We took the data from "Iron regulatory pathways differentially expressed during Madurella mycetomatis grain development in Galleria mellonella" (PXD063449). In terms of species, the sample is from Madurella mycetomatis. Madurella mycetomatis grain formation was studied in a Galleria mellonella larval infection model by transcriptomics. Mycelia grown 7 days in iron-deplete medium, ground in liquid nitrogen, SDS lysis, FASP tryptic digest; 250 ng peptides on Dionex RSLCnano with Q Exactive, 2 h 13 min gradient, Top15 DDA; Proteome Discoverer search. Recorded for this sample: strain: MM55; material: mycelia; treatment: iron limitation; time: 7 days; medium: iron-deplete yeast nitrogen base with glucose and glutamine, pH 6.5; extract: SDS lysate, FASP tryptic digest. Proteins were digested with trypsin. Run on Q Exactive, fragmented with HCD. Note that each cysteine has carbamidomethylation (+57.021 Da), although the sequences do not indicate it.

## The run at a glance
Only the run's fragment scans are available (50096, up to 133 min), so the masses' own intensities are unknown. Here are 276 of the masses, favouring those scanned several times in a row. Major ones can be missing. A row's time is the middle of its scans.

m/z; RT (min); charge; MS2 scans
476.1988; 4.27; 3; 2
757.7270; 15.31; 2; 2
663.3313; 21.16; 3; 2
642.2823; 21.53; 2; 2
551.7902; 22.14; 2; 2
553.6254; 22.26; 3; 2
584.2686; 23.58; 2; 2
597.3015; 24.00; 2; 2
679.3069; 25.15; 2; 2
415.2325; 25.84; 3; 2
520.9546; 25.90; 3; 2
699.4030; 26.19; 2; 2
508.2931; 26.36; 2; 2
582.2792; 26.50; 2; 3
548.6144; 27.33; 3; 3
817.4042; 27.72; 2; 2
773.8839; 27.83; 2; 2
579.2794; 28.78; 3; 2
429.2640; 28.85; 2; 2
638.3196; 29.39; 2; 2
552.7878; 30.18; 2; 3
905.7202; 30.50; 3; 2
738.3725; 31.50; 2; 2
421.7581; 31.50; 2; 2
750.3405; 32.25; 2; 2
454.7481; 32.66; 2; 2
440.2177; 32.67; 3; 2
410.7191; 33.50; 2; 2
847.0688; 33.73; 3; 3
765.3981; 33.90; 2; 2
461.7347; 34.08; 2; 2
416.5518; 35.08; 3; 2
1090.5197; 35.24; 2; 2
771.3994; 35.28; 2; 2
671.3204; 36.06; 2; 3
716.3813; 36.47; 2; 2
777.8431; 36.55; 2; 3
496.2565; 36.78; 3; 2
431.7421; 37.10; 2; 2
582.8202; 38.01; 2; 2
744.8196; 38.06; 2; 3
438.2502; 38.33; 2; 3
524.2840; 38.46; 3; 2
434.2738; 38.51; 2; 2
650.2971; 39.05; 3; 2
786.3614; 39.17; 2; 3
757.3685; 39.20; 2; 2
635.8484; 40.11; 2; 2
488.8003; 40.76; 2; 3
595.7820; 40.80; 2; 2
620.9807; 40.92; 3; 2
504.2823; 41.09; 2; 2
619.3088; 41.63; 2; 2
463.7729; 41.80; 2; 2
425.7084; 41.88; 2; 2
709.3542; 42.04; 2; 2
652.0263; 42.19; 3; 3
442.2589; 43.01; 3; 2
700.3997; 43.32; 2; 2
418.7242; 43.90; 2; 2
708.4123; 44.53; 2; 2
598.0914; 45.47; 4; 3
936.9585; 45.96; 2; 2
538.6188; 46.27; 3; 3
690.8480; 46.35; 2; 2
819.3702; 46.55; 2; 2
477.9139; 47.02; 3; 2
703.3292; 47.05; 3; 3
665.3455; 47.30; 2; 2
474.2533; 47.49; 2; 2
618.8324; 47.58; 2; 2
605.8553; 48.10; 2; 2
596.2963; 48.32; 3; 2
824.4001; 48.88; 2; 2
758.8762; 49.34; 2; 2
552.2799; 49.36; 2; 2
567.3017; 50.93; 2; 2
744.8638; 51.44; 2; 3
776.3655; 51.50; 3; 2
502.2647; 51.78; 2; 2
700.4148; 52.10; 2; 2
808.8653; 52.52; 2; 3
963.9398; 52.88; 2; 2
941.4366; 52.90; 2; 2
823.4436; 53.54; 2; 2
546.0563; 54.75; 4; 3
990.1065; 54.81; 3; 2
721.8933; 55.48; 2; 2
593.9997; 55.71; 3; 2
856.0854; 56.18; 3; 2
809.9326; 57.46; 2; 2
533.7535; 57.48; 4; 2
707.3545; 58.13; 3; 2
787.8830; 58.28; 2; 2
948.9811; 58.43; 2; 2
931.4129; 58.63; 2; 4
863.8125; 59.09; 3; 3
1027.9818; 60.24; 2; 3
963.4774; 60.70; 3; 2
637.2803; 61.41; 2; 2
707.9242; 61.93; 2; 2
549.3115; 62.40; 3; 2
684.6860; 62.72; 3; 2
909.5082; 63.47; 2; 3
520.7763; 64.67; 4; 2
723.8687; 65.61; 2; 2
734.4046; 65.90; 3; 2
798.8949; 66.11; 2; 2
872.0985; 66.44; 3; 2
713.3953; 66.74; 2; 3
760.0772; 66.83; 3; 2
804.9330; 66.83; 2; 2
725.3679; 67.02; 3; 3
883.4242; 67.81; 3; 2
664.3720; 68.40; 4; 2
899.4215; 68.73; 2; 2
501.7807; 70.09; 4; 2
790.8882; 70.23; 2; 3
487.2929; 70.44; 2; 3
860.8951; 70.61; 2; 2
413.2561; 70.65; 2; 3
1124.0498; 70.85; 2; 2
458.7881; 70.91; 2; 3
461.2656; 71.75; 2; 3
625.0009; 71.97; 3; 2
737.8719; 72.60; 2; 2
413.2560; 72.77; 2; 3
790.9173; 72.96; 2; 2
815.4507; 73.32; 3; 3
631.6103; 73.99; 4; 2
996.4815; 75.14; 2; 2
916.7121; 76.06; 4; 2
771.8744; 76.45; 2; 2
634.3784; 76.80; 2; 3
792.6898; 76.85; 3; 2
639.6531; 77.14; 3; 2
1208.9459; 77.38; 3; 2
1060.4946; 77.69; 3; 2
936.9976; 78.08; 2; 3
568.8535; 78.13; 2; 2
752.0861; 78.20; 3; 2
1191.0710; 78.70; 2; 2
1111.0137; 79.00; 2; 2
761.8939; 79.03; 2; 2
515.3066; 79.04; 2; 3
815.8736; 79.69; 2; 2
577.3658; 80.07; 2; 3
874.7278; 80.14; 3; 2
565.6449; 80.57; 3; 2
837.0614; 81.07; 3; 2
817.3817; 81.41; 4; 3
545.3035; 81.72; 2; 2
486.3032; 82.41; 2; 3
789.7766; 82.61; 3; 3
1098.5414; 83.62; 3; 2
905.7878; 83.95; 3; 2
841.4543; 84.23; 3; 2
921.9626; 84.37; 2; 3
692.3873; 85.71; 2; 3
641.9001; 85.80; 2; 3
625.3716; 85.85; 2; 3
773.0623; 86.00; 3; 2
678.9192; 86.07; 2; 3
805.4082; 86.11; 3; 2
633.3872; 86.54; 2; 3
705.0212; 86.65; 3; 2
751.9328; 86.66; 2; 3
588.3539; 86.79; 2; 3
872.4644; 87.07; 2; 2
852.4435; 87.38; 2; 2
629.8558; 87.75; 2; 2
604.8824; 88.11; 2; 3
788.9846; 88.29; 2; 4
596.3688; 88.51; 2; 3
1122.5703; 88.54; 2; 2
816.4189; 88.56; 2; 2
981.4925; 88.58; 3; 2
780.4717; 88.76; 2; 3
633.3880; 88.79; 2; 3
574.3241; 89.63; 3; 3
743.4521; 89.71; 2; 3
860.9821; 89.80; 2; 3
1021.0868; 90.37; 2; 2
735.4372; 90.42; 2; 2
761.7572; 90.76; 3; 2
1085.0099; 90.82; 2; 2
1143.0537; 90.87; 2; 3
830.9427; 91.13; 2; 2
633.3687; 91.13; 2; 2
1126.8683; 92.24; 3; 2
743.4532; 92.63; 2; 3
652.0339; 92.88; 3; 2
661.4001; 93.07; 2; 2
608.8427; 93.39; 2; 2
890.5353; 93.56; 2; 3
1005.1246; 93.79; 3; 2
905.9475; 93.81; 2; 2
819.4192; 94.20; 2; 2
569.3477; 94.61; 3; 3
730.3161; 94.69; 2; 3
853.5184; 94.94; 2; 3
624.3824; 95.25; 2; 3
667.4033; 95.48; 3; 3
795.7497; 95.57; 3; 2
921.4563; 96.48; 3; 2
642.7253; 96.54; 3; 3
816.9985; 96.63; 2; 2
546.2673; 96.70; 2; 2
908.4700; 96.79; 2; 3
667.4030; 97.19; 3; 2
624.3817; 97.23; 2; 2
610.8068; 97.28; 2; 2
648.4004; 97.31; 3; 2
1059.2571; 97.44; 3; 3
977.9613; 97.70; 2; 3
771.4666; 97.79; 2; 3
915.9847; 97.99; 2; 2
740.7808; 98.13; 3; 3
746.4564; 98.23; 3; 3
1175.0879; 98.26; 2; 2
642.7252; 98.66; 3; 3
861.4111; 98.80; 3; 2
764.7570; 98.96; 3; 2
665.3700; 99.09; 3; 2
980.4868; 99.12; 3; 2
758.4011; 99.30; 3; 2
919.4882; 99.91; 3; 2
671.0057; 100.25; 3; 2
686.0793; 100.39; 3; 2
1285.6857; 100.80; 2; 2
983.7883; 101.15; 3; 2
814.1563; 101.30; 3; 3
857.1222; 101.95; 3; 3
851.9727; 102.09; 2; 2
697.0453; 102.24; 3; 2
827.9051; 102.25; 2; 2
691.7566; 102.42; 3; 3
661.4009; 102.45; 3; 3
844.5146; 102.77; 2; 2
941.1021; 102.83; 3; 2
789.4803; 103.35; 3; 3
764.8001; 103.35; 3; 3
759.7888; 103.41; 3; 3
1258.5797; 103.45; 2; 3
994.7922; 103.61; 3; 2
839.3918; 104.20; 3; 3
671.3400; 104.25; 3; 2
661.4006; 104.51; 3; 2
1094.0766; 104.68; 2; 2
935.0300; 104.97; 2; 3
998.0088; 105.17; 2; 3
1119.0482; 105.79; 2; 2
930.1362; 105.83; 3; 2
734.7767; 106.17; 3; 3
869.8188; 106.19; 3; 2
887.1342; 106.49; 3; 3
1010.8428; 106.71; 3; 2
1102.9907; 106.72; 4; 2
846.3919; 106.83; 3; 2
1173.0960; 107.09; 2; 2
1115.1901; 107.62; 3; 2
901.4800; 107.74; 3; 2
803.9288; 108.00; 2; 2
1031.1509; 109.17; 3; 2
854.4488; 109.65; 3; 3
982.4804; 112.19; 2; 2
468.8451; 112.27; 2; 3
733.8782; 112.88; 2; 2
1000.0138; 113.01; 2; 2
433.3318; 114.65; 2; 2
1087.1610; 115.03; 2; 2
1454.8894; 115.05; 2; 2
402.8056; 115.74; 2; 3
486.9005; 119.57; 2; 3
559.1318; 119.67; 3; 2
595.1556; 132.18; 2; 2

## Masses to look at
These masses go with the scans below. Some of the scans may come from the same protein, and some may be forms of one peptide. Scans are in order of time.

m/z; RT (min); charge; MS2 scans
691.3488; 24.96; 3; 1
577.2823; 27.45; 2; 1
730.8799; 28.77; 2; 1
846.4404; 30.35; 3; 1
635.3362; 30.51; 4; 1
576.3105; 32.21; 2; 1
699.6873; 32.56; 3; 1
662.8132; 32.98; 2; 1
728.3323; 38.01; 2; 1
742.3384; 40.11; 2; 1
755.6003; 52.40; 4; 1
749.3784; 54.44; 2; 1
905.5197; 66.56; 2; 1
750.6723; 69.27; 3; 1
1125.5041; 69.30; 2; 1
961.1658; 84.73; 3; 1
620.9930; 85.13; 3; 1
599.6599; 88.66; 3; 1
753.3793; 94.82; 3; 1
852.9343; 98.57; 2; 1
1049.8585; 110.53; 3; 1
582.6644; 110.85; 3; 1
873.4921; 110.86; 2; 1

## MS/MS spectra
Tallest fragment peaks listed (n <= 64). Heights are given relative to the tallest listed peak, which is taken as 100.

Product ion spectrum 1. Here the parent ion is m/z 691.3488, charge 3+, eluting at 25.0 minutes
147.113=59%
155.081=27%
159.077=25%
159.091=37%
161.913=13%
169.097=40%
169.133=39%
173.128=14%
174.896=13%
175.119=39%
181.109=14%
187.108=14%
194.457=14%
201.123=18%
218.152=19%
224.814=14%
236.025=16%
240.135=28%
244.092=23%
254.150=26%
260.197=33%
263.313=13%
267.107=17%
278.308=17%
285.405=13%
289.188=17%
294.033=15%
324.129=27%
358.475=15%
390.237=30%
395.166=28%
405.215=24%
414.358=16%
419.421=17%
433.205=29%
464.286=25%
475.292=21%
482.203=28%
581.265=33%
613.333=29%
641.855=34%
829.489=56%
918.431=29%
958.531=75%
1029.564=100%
Annotated peaks: 147.113: y1 +K; 218.152: y2 +A; 289.188: y3 +A; 390.237: y4 +T; 187.108: b2 +VS; 581.265: b6; 201.123: y2-NH3; 405.215: y7-NH3^2; 169.097: b2-H2O; 240.135: b3-H2O; 324.129: AHD internal; 395.166: AAHD internal; 159.091: Imm-W
Interpretation: VSAAHDALGASHEHWLTAAK (90%)

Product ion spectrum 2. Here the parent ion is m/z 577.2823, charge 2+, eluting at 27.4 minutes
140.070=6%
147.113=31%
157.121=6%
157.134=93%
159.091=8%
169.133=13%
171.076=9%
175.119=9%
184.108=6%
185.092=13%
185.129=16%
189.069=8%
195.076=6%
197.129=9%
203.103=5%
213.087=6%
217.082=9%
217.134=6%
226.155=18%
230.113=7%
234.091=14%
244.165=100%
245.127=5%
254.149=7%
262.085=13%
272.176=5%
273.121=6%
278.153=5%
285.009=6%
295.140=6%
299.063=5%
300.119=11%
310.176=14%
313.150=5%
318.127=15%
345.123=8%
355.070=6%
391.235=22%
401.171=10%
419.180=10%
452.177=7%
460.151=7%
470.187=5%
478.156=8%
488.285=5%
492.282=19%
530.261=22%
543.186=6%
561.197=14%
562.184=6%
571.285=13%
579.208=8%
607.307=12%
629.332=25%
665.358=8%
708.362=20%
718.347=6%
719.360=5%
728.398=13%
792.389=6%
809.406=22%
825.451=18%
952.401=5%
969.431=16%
Annotated peaks: 147.113: y1 +K; 244.165: y2 +P; 391.235: y3 +F; 492.282: y4 +T; 607.307: y5 +D; 708.362: y6 +T; 809.406: y7 +T; 969.431: y8 +C; 185.129: b2 +AI; 226.155: y2-H2O; 952.401: y8-NH3; 157.134: a2; 185.092: TT-H2O internal; 203.103: TT internal; 217.082: TD internal; 217.134: FP-CO internal; 234.091: CT-CO internal; 245.127: FP internal; 262.085: CT internal; 300.119: TTD-H2O internal; 318.127: TTD internal; 419.180: TTDT internal
Interpretation: AICTTDTFPK (99%)

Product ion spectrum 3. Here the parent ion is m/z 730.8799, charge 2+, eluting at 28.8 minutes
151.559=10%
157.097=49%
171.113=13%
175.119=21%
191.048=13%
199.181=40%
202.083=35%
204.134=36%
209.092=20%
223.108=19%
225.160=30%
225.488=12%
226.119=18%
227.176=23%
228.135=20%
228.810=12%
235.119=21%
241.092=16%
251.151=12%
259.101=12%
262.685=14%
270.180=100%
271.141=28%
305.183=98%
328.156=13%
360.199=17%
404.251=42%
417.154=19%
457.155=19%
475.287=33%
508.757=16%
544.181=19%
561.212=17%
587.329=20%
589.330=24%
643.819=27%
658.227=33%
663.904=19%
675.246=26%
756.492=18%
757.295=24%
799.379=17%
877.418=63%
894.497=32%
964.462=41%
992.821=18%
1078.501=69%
Annotated peaks: 204.134: y2 +GK; 305.183: y3 +T; 404.251: y4 +V; 475.287: y5 +A; 589.330: y6 +N; 877.418: y9 +GCA; 964.462: y10 +S; 1078.501: y11 +N; 157.097: b2 +GV; 270.180: b3 +I; 171.113: AV internal; 199.181: II-CO internal; 202.083: NS internal; 227.176: II internal; 228.135: IN internal; 417.154: CANA internal
Interpretation: GVIINSGCANAVTGK (99%)

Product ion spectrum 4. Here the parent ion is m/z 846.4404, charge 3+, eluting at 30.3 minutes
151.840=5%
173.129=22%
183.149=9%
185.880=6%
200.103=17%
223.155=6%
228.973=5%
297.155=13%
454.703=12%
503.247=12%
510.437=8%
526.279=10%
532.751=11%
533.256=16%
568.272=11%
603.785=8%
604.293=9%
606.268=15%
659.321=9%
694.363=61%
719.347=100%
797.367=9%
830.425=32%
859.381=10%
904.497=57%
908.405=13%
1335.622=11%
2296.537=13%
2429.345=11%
Annotated peaks: 526.279: y5; 694.363: y7 +PA; 904.497: y9 +PI; 604.293: b13^2; 1335.622: b15 +GA; 659.321: b15-H2O^2; 173.129: a2; 200.103: GAA internal
Interpretation: TVPGSVGHMGGQVGAAQVPIPANHGAK (60%); another sequence or form (40%)

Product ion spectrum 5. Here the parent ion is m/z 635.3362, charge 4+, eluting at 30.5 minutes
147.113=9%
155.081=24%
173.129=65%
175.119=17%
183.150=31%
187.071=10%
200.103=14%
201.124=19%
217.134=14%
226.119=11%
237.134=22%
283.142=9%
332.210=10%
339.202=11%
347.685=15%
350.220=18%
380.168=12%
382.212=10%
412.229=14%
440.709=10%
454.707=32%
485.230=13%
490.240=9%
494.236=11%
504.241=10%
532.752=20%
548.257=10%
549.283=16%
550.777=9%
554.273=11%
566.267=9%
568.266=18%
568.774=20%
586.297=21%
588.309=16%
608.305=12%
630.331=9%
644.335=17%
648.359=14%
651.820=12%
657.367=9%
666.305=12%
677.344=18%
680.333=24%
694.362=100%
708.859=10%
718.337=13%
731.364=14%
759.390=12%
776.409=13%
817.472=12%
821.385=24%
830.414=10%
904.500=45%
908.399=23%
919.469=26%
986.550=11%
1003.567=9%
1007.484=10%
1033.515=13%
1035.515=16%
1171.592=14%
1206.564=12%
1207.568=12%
Annotated peaks: 147.113: y1 +K; 412.229: y4 +HGA; 694.362: y7 +PAN; 347.685: y7^2; 904.500: y9 +PI; 1003.567: y10 +V; 201.124: b2 +TV; 173.129: a2; 200.103: GAA internal; 283.142: PAN internal; 380.168: ANHG internal; 548.257: PANHGA internal; 630.331: PIPANH internal
Interpretation: TVPGSVGHMGGQVGAAQVPIPANHGAK as its M+1 isotope (90%)

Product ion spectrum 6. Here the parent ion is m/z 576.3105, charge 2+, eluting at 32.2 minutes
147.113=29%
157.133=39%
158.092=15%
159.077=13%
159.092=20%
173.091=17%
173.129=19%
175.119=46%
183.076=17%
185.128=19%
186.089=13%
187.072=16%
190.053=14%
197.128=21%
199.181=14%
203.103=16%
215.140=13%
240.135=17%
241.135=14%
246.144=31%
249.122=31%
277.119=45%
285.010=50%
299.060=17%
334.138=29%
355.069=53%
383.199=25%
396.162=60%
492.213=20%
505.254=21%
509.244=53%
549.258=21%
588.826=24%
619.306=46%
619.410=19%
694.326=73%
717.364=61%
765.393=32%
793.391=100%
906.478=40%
Annotated peaks: 246.144: y2 +IN; 396.162: b4; 509.244: b5 +I; 694.326: b7 +QG; 793.391: b8 +V; 906.478: b9 +I; 492.213: b5-NH3; 765.393: a8
Interpretation: SNHGIQGVIIN (98%)

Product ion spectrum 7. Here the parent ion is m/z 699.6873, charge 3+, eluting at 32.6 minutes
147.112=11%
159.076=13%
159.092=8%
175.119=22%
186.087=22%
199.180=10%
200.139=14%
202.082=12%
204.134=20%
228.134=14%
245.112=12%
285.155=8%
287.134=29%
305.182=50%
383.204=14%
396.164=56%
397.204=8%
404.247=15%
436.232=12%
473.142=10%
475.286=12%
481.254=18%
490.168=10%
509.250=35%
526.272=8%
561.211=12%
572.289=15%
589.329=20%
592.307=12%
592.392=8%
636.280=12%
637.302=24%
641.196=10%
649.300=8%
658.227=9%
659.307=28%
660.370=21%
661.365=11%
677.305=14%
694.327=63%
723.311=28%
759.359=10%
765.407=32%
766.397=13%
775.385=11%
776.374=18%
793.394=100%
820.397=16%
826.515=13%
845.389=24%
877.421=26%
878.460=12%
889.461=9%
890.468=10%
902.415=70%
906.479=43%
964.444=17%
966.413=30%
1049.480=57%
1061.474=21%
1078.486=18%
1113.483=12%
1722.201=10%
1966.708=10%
Compared with scan 3, the neutral mass is about 636.29 Da heavier. The peaks in common include scan 3's y2, y3, y4, y5, y6, y9, y10 and y11. Moved by the same mass: that scan's b2 to 793.394 (b8 here), b3 to 906.479 (b9 here).
Annotated peaks: 147.112: y1 +K; 204.134: y2 +G; 305.182: y3 +T; 404.247: y4 +V; 475.286: y5 +A; 589.329: y6 +N; 660.370: y7 +A; 820.397: y8 +C; 877.421: y9 +G; 964.444: y10 +S; 1078.486: y11 +N; 202.082: b2 +SN; 396.164: b4 +HG; 509.250: b5 +I; 637.302: b6 +Q; 694.327: b7 +G; 793.394: b8 +V; 397.204: b8^2; 906.479: b9 +I; 1061.474: y11-NH3; 677.305: b7-NH3; 775.385: b8-H2O; 776.374: b8-NH3; 889.461: b9-NH3; 481.254: a5; 159.076: TG internal; 186.087: QG internal; 200.139: IN-CO internal; 228.134: IN internal; 285.155: QGV internal; 436.232: HGIQ internal
Interpretation: SNHGIQGVIINSGCANAVTGK (99%)

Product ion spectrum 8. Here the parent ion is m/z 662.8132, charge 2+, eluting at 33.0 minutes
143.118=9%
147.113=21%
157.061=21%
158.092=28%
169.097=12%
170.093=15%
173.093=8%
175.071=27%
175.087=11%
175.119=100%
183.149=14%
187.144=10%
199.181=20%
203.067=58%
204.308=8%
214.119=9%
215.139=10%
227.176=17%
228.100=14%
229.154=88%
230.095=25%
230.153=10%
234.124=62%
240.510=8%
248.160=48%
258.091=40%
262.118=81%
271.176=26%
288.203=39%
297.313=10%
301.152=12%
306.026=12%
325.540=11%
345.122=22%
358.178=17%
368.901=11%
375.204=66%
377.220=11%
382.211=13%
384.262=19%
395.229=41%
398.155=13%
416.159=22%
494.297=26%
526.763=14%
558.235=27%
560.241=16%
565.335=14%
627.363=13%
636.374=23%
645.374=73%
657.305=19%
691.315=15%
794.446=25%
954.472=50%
Annotated peaks: 147.113: y1 +K; 248.160: y2 +T; 395.229: y3 +F; 494.297: y4 +V; 565.335: y5 +A; 636.374: y6 +A; 794.446: y8 +SA; 954.472: y9 +C; 203.067: b2 +SD; 230.153: y2-H2O; 377.220: y3-H2O; 175.071: a2; 214.119: AAA internal; 301.152: SAAA internal; 345.122: PCS internal; 416.159: APCS internal; 558.235: PCSAAA internal
Interpretation: SDAPCSAAAVFTK (99%)

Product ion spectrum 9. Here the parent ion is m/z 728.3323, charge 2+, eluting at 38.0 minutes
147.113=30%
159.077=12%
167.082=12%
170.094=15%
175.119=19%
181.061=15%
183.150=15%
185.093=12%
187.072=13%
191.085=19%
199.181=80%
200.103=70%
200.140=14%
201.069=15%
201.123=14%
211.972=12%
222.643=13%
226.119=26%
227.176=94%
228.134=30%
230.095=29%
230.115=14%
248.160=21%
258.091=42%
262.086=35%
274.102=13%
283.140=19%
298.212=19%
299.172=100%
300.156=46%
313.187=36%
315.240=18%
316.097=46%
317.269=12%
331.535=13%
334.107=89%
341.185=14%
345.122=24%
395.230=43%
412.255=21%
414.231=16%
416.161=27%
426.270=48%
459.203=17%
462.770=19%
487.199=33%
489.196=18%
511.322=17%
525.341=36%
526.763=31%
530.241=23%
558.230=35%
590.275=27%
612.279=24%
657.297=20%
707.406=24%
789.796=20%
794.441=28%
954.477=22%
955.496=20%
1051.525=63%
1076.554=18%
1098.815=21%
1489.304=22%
Relative to scan 8, this peptide measures about 131.04 Da heavier. Recurring here: that scan's y1, y2, y3, y8 and y9. Shifted by that mass: that scan's b2 to 334.107 (b3 here).
Annotated peaks: 147.113: y1 +K; 248.160: y2 +T; 395.230: y3 +F; 707.406: y7; 794.441: y8 +S; 954.477: y9 +C; 1051.525: y10 +P; 334.107: b3 +MSD; 201.069: b2-H2O; 316.097: b3-H2O; 191.085: a2; 230.115: SAA internal; 274.102: SDA internal; 313.187: AAAV internal; 345.122: PCS internal; 416.161: APCS internal; 487.199: PCSAA internal; 558.230: PCSAAA internal
Interpretation: MSDAPCSAAAVFTK (99%)

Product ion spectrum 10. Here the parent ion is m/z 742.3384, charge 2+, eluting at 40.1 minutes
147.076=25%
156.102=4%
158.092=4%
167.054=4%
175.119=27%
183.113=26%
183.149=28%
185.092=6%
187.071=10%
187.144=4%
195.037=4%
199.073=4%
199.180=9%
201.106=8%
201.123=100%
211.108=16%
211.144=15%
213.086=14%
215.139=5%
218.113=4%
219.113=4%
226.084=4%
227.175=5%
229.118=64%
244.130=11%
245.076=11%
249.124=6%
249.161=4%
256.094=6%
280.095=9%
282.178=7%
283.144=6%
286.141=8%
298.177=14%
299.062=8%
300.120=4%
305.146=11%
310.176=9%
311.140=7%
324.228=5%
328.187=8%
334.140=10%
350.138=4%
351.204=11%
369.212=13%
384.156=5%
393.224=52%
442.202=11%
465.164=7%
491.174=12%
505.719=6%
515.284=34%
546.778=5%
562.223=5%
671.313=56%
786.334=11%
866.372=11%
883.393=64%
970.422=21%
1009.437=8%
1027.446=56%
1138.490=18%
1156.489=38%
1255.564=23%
Annotated peaks: 175.119: y1 +R; 393.224: y3 +AF; 671.313: y5 +YD; 786.334: y6 +D; 883.393: y7 +P; 442.202: y7^2; 970.422: y8 +S; 1027.446: y9 +G; 1156.489: y10 +E; 1255.564: y11 +V; 229.118: b2 +EV; 328.187: b3 +V; 158.092: y1-NH3; 866.372: y7-NH3; 1009.437: y9-H2O; 505.719: y9-NH3^2; 211.108: b2-H2O; 310.176: b3-H2O; 201.123: a2; 185.092: SP internal; 187.071: EG internal; 213.086: PD internal; 219.113: AF internal; 286.141: VEG internal; 300.120: SPD internal; 334.140: DAF internal; 465.164: DYDA internal; 491.174: PDYD internal
Interpretation: EVVEGSPDYDAFR (99%)

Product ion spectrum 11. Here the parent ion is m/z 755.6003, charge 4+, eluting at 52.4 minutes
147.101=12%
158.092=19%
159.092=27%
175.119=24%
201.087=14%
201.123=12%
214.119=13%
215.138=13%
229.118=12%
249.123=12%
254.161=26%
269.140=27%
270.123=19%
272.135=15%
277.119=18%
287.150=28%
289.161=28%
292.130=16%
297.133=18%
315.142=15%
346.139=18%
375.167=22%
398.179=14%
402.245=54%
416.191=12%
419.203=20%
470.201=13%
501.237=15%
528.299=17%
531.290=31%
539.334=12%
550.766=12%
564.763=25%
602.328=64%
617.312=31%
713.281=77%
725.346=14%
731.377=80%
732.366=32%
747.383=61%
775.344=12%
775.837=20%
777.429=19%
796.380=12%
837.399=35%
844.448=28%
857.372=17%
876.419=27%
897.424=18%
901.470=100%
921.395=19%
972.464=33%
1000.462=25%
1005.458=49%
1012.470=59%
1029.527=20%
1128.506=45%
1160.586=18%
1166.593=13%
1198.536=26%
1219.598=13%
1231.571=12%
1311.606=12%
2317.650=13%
Annotated peaks: 175.119: y1 +R; 289.161: y3 +GG; 402.245: y4 +L; 531.290: y5 +E; 602.328: y6 +A; 731.377: y7 +E; 844.448: y8 +L; 901.470: y9 +G; 1029.527: y10 +Q; 1160.586: y11 +M; 315.142: b2 +QW; 416.191: b3 +T; 158.092: y1-NH3; 272.135: y3-NH3; 297.133: b2-H2O; 398.179: b3-H2O; 470.201: b4-NH3; 713.281: b6-H2O; 775.344: b13-H2O^2; 775.837: b13-NH3^2; 857.372: b14-NH3^2; 921.395: b15-NH3^2; 287.150: a2; 201.087: AE internal; 254.161: PR internal; 292.130: YQ internal; 617.312: PRPHE internal; 159.092: Imm-W
Interpretation: QWTAEDPRPHEYGYQMQGLEAELGGR as its M+1 isotope (90%)

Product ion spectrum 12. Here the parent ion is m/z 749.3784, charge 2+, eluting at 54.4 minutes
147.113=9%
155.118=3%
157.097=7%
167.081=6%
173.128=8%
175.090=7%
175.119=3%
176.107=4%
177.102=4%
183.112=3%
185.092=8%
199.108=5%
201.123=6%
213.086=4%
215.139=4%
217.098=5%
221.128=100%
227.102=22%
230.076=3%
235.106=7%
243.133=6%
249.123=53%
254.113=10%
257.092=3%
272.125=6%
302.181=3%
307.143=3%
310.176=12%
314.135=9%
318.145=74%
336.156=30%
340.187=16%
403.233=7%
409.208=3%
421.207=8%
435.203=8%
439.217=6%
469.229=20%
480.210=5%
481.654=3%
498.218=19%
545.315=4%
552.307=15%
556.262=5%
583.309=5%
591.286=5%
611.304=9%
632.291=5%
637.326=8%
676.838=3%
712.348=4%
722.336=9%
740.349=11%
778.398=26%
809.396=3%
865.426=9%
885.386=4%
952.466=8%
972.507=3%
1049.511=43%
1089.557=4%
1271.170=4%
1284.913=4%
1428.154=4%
Annotated peaks: 147.113: y1 +K; 310.176: y2 +Y; 439.217: y3 +E; 552.307: y4 +I; 778.398: y6 +PE; 865.426: y7 +S; 952.466: y8 +S; 1049.511: y9 +P; 249.123: b2 +TF; 336.156: b3 +S; 421.207: y3-H2O; 318.145: b3-H2O; 221.128: a2; 157.097: PS-CO internal; 167.081: PS-H2O internal; 173.128: SL-CO internal; 183.112: SL-H2O internal; 185.092: PS internal; 199.108: PE-CO internal; 201.123: SL internal; 215.139: EI-CO internal; 217.098: FS-H2O internal; 227.102: PE internal; 235.106: FS internal; 243.133: EI internal; 254.113: PSS-H2O internal; 272.125: PSS internal; 314.135: SPE internal; 340.187: PEI internal; 469.229: PEIE internal; 498.218: PSSPE internal; 611.304: PSSPEI internal; 632.291: PEIEY internal
Interpretation: TFSLPSSPEIEYK (99%)

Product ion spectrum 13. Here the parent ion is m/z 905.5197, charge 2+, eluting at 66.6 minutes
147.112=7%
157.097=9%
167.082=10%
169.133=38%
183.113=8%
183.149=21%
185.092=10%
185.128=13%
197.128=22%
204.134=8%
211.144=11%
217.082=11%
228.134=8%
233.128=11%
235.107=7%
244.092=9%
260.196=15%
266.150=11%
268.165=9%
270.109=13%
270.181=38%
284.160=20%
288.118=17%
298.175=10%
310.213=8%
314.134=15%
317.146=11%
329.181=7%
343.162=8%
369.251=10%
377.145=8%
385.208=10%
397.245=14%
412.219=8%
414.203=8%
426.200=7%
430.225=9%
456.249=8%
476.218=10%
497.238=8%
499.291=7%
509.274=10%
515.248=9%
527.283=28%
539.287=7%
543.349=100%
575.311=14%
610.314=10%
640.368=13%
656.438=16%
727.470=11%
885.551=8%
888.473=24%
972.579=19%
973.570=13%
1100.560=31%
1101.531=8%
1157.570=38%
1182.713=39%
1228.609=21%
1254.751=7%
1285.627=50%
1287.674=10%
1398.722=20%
Annotated peaks: 147.112: y1 +K; 260.196: y2 +L; 543.349: y5 +PSV; 656.438: y6 +L; 727.470: y7 +A; 885.551: y9 +SA; 972.579: y10 +S; 1182.713: y12 +PI; 157.097: b2 +GV; 270.181: b3 +I; 539.287: b6-H2O; 610.314: b7-H2O; 266.150: PSV-H2O internal; 270.109: ATD-H2O internal; 284.160: PSV internal; 288.118: ATD internal; 298.175: PIS internal; 317.146: SSAA internal; 385.208: PISS internal; 397.245: LPSV internal; 527.283: PISSAA internal
Interpretation: GVIATDAPISSAALPSVLK (99%)

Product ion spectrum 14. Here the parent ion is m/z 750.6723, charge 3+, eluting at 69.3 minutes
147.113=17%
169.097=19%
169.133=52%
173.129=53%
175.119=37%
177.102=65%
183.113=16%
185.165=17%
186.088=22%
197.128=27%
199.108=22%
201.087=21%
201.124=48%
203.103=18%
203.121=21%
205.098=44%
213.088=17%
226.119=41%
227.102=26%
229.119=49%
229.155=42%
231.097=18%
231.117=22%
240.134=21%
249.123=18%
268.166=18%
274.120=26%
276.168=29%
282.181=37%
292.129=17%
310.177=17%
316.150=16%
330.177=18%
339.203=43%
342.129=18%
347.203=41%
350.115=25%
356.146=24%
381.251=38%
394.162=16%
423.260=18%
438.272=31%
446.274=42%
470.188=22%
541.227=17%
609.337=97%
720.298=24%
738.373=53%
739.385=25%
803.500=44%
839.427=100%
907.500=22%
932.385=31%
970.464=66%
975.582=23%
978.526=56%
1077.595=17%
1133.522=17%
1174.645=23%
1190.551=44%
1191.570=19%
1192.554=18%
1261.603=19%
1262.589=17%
Annotated peaks: 175.119: y1 +R; 276.168: y2 +T; 347.203: y3 +A; 446.274: y4 +V; 609.337: y5 +Y; 738.373: y6 +E; 839.427: y7 +T; 970.464: y8 +M; 1133.522: y9 +Y; 1190.551: y10 +G; 1261.603: y11 +A; 205.098: b2 +GF; 292.129: b3 +S; 330.177: y3-NH3; 274.120: b3-H2O; 177.102: a2; 316.150: SID internal; 342.129: DPE internal; 356.146: PEE internal; 394.162: TEY internal; 470.188: PEEN internal; 541.227: PEENA internal
Interpretation: GFSIDPEENAGYMTEYVATR (99%)

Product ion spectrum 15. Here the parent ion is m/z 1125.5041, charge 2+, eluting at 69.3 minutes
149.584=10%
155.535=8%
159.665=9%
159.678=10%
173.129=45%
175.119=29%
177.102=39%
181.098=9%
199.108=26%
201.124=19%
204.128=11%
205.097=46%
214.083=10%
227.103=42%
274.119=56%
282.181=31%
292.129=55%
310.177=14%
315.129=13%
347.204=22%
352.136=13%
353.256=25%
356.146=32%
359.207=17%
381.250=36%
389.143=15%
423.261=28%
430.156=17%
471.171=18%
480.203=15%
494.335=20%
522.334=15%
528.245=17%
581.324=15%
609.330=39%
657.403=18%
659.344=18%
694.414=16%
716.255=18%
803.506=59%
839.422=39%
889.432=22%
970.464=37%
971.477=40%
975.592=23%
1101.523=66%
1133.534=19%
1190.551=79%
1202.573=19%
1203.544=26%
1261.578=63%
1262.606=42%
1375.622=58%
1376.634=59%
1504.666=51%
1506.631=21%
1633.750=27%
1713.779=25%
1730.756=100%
The same neutral mass as scan 14, at another charge and at about the same time. Recurring here: that scan's y1, y3, y5, y7, y8, y9, y10 and y11.
Annotated peaks: 175.119: y1 +R; 347.204: y3 +AT; 609.330: y5 +YV; 839.422: y7 +TE; 970.464: y8 +M; 1133.534: y9 +Y; 1190.551: y10 +G; 1261.578: y11 +A; 1375.622: y12 +N; 1504.666: y13 +E; 1730.756: y15 +PE; 205.097: b2 +GF; 292.129: b3 +S; 274.119: b3-H2O; 177.102: a2; 173.129: SI-CO internal; 199.108: PE-CO internal; 201.124: SI internal; 227.103: PE internal; 315.129: ENA internal; 356.146: PEE internal; 471.171: DPEE internal; 1376.634: y12+i
Interpretation: GFSIDPEENAGYMTEYVATR (99%)

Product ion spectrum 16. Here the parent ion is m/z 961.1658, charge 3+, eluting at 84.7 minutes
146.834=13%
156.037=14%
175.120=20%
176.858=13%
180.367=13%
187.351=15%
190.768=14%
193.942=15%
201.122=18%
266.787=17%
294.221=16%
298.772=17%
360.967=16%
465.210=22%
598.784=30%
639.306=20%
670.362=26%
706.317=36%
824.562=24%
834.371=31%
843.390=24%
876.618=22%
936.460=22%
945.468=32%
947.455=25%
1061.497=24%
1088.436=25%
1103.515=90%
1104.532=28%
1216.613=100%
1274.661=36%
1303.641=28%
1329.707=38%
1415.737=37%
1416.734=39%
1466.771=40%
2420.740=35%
Annotated peaks: 175.120: y1 +R; 945.468: y8; 1103.515: y10 +GT; 1216.613: y11 +L; 1329.707: y12 +I; 1466.771: y13 +H; 706.317: b6; 834.371: b7 +Q; 947.455: b8 +L; 1061.497: b9 +N; 1415.737: b12 +QIL; 201.122: LS internal; 1416.734: b12+i
Interpretation: GRDYVDQLNQILHILGTPNEETLSR (90%)

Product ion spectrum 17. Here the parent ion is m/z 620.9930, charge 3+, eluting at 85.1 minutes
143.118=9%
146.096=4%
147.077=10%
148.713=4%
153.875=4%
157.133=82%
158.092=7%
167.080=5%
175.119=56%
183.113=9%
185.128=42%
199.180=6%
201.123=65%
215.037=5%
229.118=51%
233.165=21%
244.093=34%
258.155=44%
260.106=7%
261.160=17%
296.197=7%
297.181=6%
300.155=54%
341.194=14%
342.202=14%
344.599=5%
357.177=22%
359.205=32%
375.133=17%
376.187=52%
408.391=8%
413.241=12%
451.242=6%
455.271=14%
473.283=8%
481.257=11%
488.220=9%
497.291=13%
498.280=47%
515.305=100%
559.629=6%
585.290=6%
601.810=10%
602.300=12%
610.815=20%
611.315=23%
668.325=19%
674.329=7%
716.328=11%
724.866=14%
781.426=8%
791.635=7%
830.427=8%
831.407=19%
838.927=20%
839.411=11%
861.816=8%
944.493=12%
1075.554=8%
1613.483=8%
Annotated peaks: 175.119: y1 +R; 515.305: y4 +PSR; 258.155: y4^2; 481.257: y8^2; 610.815: y10^2 +QM; 668.325: y11^2 +D; 724.866: y12^2 +L; 838.927: y14^2 +DL; 185.128: b2 +AL; 300.155: b3 +D; 413.241: b4 +L; 158.092: y1-NH3; 497.291: y4-H2O; 498.280: y4-NH3; 830.427: y7-H2O; 831.407: y7-NH3; 944.493: y8-NH3; 601.810: y10-H2O^2; 602.300: y10-NH3^2; 157.133: a2; 201.123: LD-CO internal; 229.118: LD internal; 244.093: DQ internal; 260.106: QM internal; 341.194: PSR internal; 342.202: LDL internal; 357.177: LDQ internal; 375.133: DQM internal; 488.220: LDQM internal; 611.315: y10^2+i
Interpretation: ALDLLDQMLAFDPSRR (99%)

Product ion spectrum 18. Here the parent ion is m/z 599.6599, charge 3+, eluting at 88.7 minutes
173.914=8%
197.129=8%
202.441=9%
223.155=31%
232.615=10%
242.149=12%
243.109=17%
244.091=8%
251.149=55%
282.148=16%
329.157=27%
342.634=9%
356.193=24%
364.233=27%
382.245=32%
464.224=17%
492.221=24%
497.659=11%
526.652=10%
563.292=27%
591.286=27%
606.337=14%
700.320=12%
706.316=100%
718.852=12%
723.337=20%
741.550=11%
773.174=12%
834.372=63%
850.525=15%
Compared with scan 16, the neutral mass is about 1084.52 Da lighter. Shared peaks include scan 16's b6 and b7. Moved by the same mass: scan 16's y13 to 382.245 (y3 here).
Annotated peaks: 382.245: y3 +HIL; 329.157: b3 +GRD; 492.221: b4 +Y; 591.286: b5 +V; 706.316: b6 +D; 834.372: b7 +Q; 364.233: y3-H2O; 464.224: a4; 563.292: a5; 223.155: LH-CO internal; 242.149: QL internal; 243.109: NQ internal; 244.091: DQ internal; 251.149: LH internal; 356.193: QLN internal
Interpretation: GRDYVDQLNQILHIL (99%)

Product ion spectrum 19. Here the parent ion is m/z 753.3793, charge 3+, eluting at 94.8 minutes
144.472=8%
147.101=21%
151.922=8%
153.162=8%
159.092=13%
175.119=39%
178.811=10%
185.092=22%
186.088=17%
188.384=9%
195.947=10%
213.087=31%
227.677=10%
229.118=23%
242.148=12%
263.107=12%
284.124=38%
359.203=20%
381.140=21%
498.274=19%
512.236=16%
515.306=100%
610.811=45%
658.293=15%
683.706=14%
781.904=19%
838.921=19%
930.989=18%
Against scan 17, the neutral mass is about 397.16 Da heavier. Recurring here: that scan's y1, y4, y10^2 and y14^2.
Annotated peaks: 175.119: y1 +R; 515.306: y4 +PSR; 610.811: y10^2; 838.921: y14^2; 930.989: y16^2 +AL; 186.088: b2 +AN; 498.274: y4-NH3; 381.140: b4-NH3; 185.092: PS internal; 213.087: PD internal; 229.118: LD internal; 284.124: PDA internal; 512.236: PDALD internal
Interpretation: ANPDALDLLDQMLAFDPSRR (90%)

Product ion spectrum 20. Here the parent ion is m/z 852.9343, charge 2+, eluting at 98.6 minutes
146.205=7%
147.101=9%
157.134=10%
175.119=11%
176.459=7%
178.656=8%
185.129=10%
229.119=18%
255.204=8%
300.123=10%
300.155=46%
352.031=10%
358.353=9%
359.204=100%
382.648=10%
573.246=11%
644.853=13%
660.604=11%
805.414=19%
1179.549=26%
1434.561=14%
Relative to scan 17, this peptide measures about 156.10 Da lighter. Recurring here: scan 17's b2, b3 and y1. Moved by the same mass: scan 17's y4 to 359.204 (y3 here).
Annotated peaks: 175.119: y1 +R; 359.204: y3 +PS; 805.414: y7; 1179.549: y10 +DQM; 185.129: b2 +AL; 300.155: b3 +D; 157.134: a2; 229.119: LD internal
Interpretation: ALDLLDQMLAFDPSR (90%)

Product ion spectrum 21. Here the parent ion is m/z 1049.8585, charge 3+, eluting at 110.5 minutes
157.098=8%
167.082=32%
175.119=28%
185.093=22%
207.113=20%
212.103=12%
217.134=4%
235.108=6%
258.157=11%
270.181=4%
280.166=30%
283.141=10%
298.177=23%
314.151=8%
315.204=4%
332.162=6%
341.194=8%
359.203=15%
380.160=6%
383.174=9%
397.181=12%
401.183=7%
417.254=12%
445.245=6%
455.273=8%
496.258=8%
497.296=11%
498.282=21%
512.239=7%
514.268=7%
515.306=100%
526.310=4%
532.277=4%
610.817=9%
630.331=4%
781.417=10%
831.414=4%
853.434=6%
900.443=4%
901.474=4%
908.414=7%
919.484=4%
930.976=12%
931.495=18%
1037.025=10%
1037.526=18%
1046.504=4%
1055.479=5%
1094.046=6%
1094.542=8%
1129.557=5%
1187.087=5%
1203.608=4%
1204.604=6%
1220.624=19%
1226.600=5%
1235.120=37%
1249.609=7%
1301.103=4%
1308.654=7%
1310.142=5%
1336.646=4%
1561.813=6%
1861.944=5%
Compared with scan 19, the neutral mass is about 889.44 Da heavier. Recurring here: that scan's y1, y4, y10^2 and y16^2.
Annotated peaks: 175.119: y1 +R; 515.306: y4 +PSR; 258.157: y4^2; 630.331: y5 +D; 1220.624: y10; 610.817: y10^2; 1561.813: y13 +LLD; 781.417: y13^2; 930.976: y16^2 +ALD; 1037.025: y18^2 +PD; 1094.046: y19^2 +N; 1129.557: y20^2 +A; 1235.120: y22^2 +PN; 1308.654: y23^2 +F; 235.108: b2 +SF; 332.162: b3 +P; 532.277: b5 +SL; 497.296: y4-H2O; 498.282: y4-NH3; 831.414: y7-NH3; 1203.608: y10-NH3; 1226.600: y22-NH3^2; 314.151: b3-H2O; 401.183: b4-H2O; 514.268: b5-H2O; 207.113: a2; 157.098: PS-CO internal; 167.082: PS-H2O internal; 185.093: PS internal; 212.103: PN internal; 280.166: PSL-H2O internal; 283.141: PNA internal; 298.177: PSL internal; 341.194: PSR internal; 397.181: PNAN internal; 445.245: FPSL internal; 512.239: PDALD internal; 1037.526: y18^2+i; 1094.542: y19^2+i; 1204.604: y10-NH3+i
Interpretation: SFPSLFPNANPDALDLLDQMLAFDPSRR (90%)

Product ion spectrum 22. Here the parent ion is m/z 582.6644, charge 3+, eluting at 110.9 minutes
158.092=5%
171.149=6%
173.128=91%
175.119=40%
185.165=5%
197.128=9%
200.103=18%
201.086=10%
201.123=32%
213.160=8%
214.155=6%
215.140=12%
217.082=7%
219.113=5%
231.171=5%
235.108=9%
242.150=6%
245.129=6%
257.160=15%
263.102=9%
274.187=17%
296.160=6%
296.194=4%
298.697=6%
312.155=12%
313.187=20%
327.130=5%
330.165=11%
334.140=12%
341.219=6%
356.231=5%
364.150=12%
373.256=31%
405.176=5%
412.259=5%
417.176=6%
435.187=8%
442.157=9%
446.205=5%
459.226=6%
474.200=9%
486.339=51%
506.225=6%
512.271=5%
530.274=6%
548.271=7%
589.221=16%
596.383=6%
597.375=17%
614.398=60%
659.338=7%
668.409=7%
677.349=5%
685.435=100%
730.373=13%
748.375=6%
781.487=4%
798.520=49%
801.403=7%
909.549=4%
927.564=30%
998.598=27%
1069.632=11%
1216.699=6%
Annotated peaks: 175.119: y1 +R; 274.187: y2 +V; 373.256: y3 +V; 486.339: y4 +L; 614.398: y5 +Q; 685.435: y6 +A; 798.520: y7 +L; 927.564: y8 +E; 998.598: y9 +A; 1069.632: y10 +A; 1216.699: y11 +F; 201.123: b2 +TV; 677.349: b6; 158.092: y1-NH3; 257.160: y2-NH3; 356.231: y3-NH3; 597.375: y5-NH3; 668.409: y6-NH3; 781.487: y7-NH3; 909.549: y8-H2O; 296.194: b3-H2O; 512.271: b5-H2O; 659.338: b6-H2O; 730.373: b7-H2O; 173.128: a2; 185.165: VL-CO internal; 197.128: LT-H2O internal; 200.103: AQ internal; 201.086: AE internal; 213.160: VL internal; 214.155: QL-CO internal; 215.140: LT internal; 217.082: TD internal; 219.113: FA internal; 235.108: DF-CO internal; 242.150: QL internal; 263.102: DF internal; 312.155: LTD-H2O internal; 313.187: LAQ internal; 330.165: LTD internal; 334.140: DFA internal; 341.219: QLV internal; 364.150: TDF internal; 405.176: DFAA internal; 435.187: TDFA internal
Interpretation: TVLTDFAAELAQLVVR (99%)

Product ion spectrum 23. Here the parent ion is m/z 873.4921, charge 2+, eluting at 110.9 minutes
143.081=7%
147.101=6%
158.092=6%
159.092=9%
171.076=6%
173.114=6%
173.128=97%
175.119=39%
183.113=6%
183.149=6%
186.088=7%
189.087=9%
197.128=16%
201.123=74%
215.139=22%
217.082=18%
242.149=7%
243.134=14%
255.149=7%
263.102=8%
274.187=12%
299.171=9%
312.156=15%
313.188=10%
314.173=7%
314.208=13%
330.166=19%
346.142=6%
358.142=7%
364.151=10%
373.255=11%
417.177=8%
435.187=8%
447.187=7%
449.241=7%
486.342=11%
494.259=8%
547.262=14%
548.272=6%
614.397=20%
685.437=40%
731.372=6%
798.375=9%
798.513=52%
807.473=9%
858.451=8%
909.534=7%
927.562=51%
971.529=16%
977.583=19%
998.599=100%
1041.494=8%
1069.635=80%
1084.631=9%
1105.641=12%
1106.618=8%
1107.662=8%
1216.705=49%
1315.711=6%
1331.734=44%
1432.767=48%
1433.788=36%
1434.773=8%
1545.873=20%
The same neutral mass as scan 22, in a different charge state and at about the same time. Shared peaks include that scan's y4, y5, y6, y7, y8, y9, y10 and y11.
Annotated peaks: 175.119: y1 +R; 274.187: y2 +V; 373.255: y3 +V; 486.342: y4 +L; 614.397: y5 +Q; 685.437: y6 +A; 798.513: y7 +L; 927.562: y8 +E; 998.599: y9 +A; 1069.635: y10 +A; 1216.705: y11 +F; 1331.734: y12 +D; 1432.767: y13 +T; 1545.873: y14 +L; 201.123: b2 +TV; 314.208: b3 +L; 158.092: y1-NH3; 183.113: b2-H2O; 173.128: a2; 143.081: AA internal; 189.087: TD-CO internal; 197.128: LT-H2O internal; 215.139: LT internal; 217.082: TD internal; 242.149: QL internal; 243.134: EL internal; 263.102: DF internal; 312.156: LTD-H2O internal; 313.188: LAQ internal; 314.173: AEL internal; 330.166: LTD internal; 346.142: TDF-H2O internal; 364.151: TDF internal; 435.187: TDFA internal
Interpretation: TVLTDFAAELAQLVVR (99%)

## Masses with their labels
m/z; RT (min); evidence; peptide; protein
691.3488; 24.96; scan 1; VSAAHDALGASHEHWLTAAK; Arginine biosynthesis bifunctional protein ArgJ, mitochondrial (A0A175VVU7)
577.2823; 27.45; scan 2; AICTTDTFPK; Arginine biosynthesis bifunctional protein ArgJ, mitochondrial (A0A175VVU7)
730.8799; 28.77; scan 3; GVIINSGCANAVTGK; Arginine biosynthesis bifunctional protein ArgJ, mitochondrial (A0A175VVU7)
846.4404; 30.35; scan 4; TVPGSVGHMGGQVGAAQVPIPANHGAK (uncertain); Mitogen-activated protein kinase (A0A175W2Y7), if the peptide is right
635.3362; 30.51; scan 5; TVPGSVGHMGGQVGAAQVPIPANHGAK as its M+1 isotope; Mitogen-activated protein kinase (A0A175W2Y7)
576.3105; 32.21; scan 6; SNHGIQGVIIN; Arginine biosynthesis bifunctional protein ArgJ, mitochondrial (A0A175VVU7)
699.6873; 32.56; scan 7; SNHGIQGVIINSGCANAVTGK; Arginine biosynthesis bifunctional protein ArgJ, mitochondrial (A0A175VVU7)
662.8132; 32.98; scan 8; SDAPCSAAAVFTK; Arginine biosynthesis bifunctional protein ArgJ, mitochondrial (A0A175VVU7)
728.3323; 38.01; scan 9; MSDAPCSAAAVFTK; Arginine biosynthesis bifunctional protein ArgJ, mitochondrial (A0A175VVU7)
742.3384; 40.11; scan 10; EVVEGSPDYDAFR; Arginine biosynthesis bifunctional protein ArgJ, mitochondrial (A0A175VVU7)
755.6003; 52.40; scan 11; QWTAEDPRPHEYGYQMQGLEAELGGR as its M+1 isotope; Mitogen-activated protein kinase (A0A175W2Y7)
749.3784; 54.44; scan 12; TFSLPSSPEIEYK; Arginine biosynthesis bifunctional protein ArgJ, mitochondrial (A0A175VVU7)
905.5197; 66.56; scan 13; GVIATDAPISSAALPSVLK; Arginine biosynthesis bifunctional protein ArgJ, mitochondrial (A0A175VVU7)
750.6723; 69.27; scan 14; GFSIDPEENAGYMTEYVATR; Mitogen-activated protein kinase (A0A175W2Y7)
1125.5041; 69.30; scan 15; GFSIDPEENAGYMTEYVATR; Mitogen-activated protein kinase (A0A175W2Y7)
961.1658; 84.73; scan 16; GRDYVDQLNQILHILGTPNEETLSR; Mitogen-activated protein kinase (A0A175W2Y7)
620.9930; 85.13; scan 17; ALDLLDQMLAFDPSRR; Mitogen-activated protein kinase (A0A175W2Y7)
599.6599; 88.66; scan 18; GRDYVDQLNQILHIL; Mitogen-activated protein kinase (A0A175W2Y7)
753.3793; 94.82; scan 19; ANPDALDLLDQMLAFDPSRR; Mitogen-activated protein kinase (A0A175W2Y7)
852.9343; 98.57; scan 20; ALDLLDQMLAFDPSR; Mitogen-activated protein kinase (A0A175W2Y7)
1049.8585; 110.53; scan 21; SFPSLFPNANPDALDLLDQMLAFDPSRR; Mitogen-activated protein kinase (A0A175W2Y7)
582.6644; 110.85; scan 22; TVLTDFAAELAQLVVR; Arginine biosynthesis bifunctional protein ArgJ, mitochondrial (A0A175VVU7)
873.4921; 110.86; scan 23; TVLTDFAAELAQLVVR; Arginine biosynthesis bifunctional protein ArgJ, mitochondrial (A0A175VVU7)

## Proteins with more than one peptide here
- Scans 1, 2, 3, 6, 7, 8, 9, 10, 12, 13, 22 and 23: 11 peptides of Arginine biosynthesis bifunctional protein ArgJ, mitochondrial (MMYC01_207976, A0A175VVU7). These scans cover residues 82-95, 114-134, 178-207, 212-224, 244-262 and 296-324 of its 471 residues.
- Scans 5, 11, 14, 15, 16, 17, 18, 19, 20 and 21: 9 peptides of Mitogen-activated protein kinase (MMYC01_205938, A0A175W2Y7). These scans cover residues 173-192, 231-255, 275-302 and 360-412 of its 412 residues. Scan 4 may belong here too.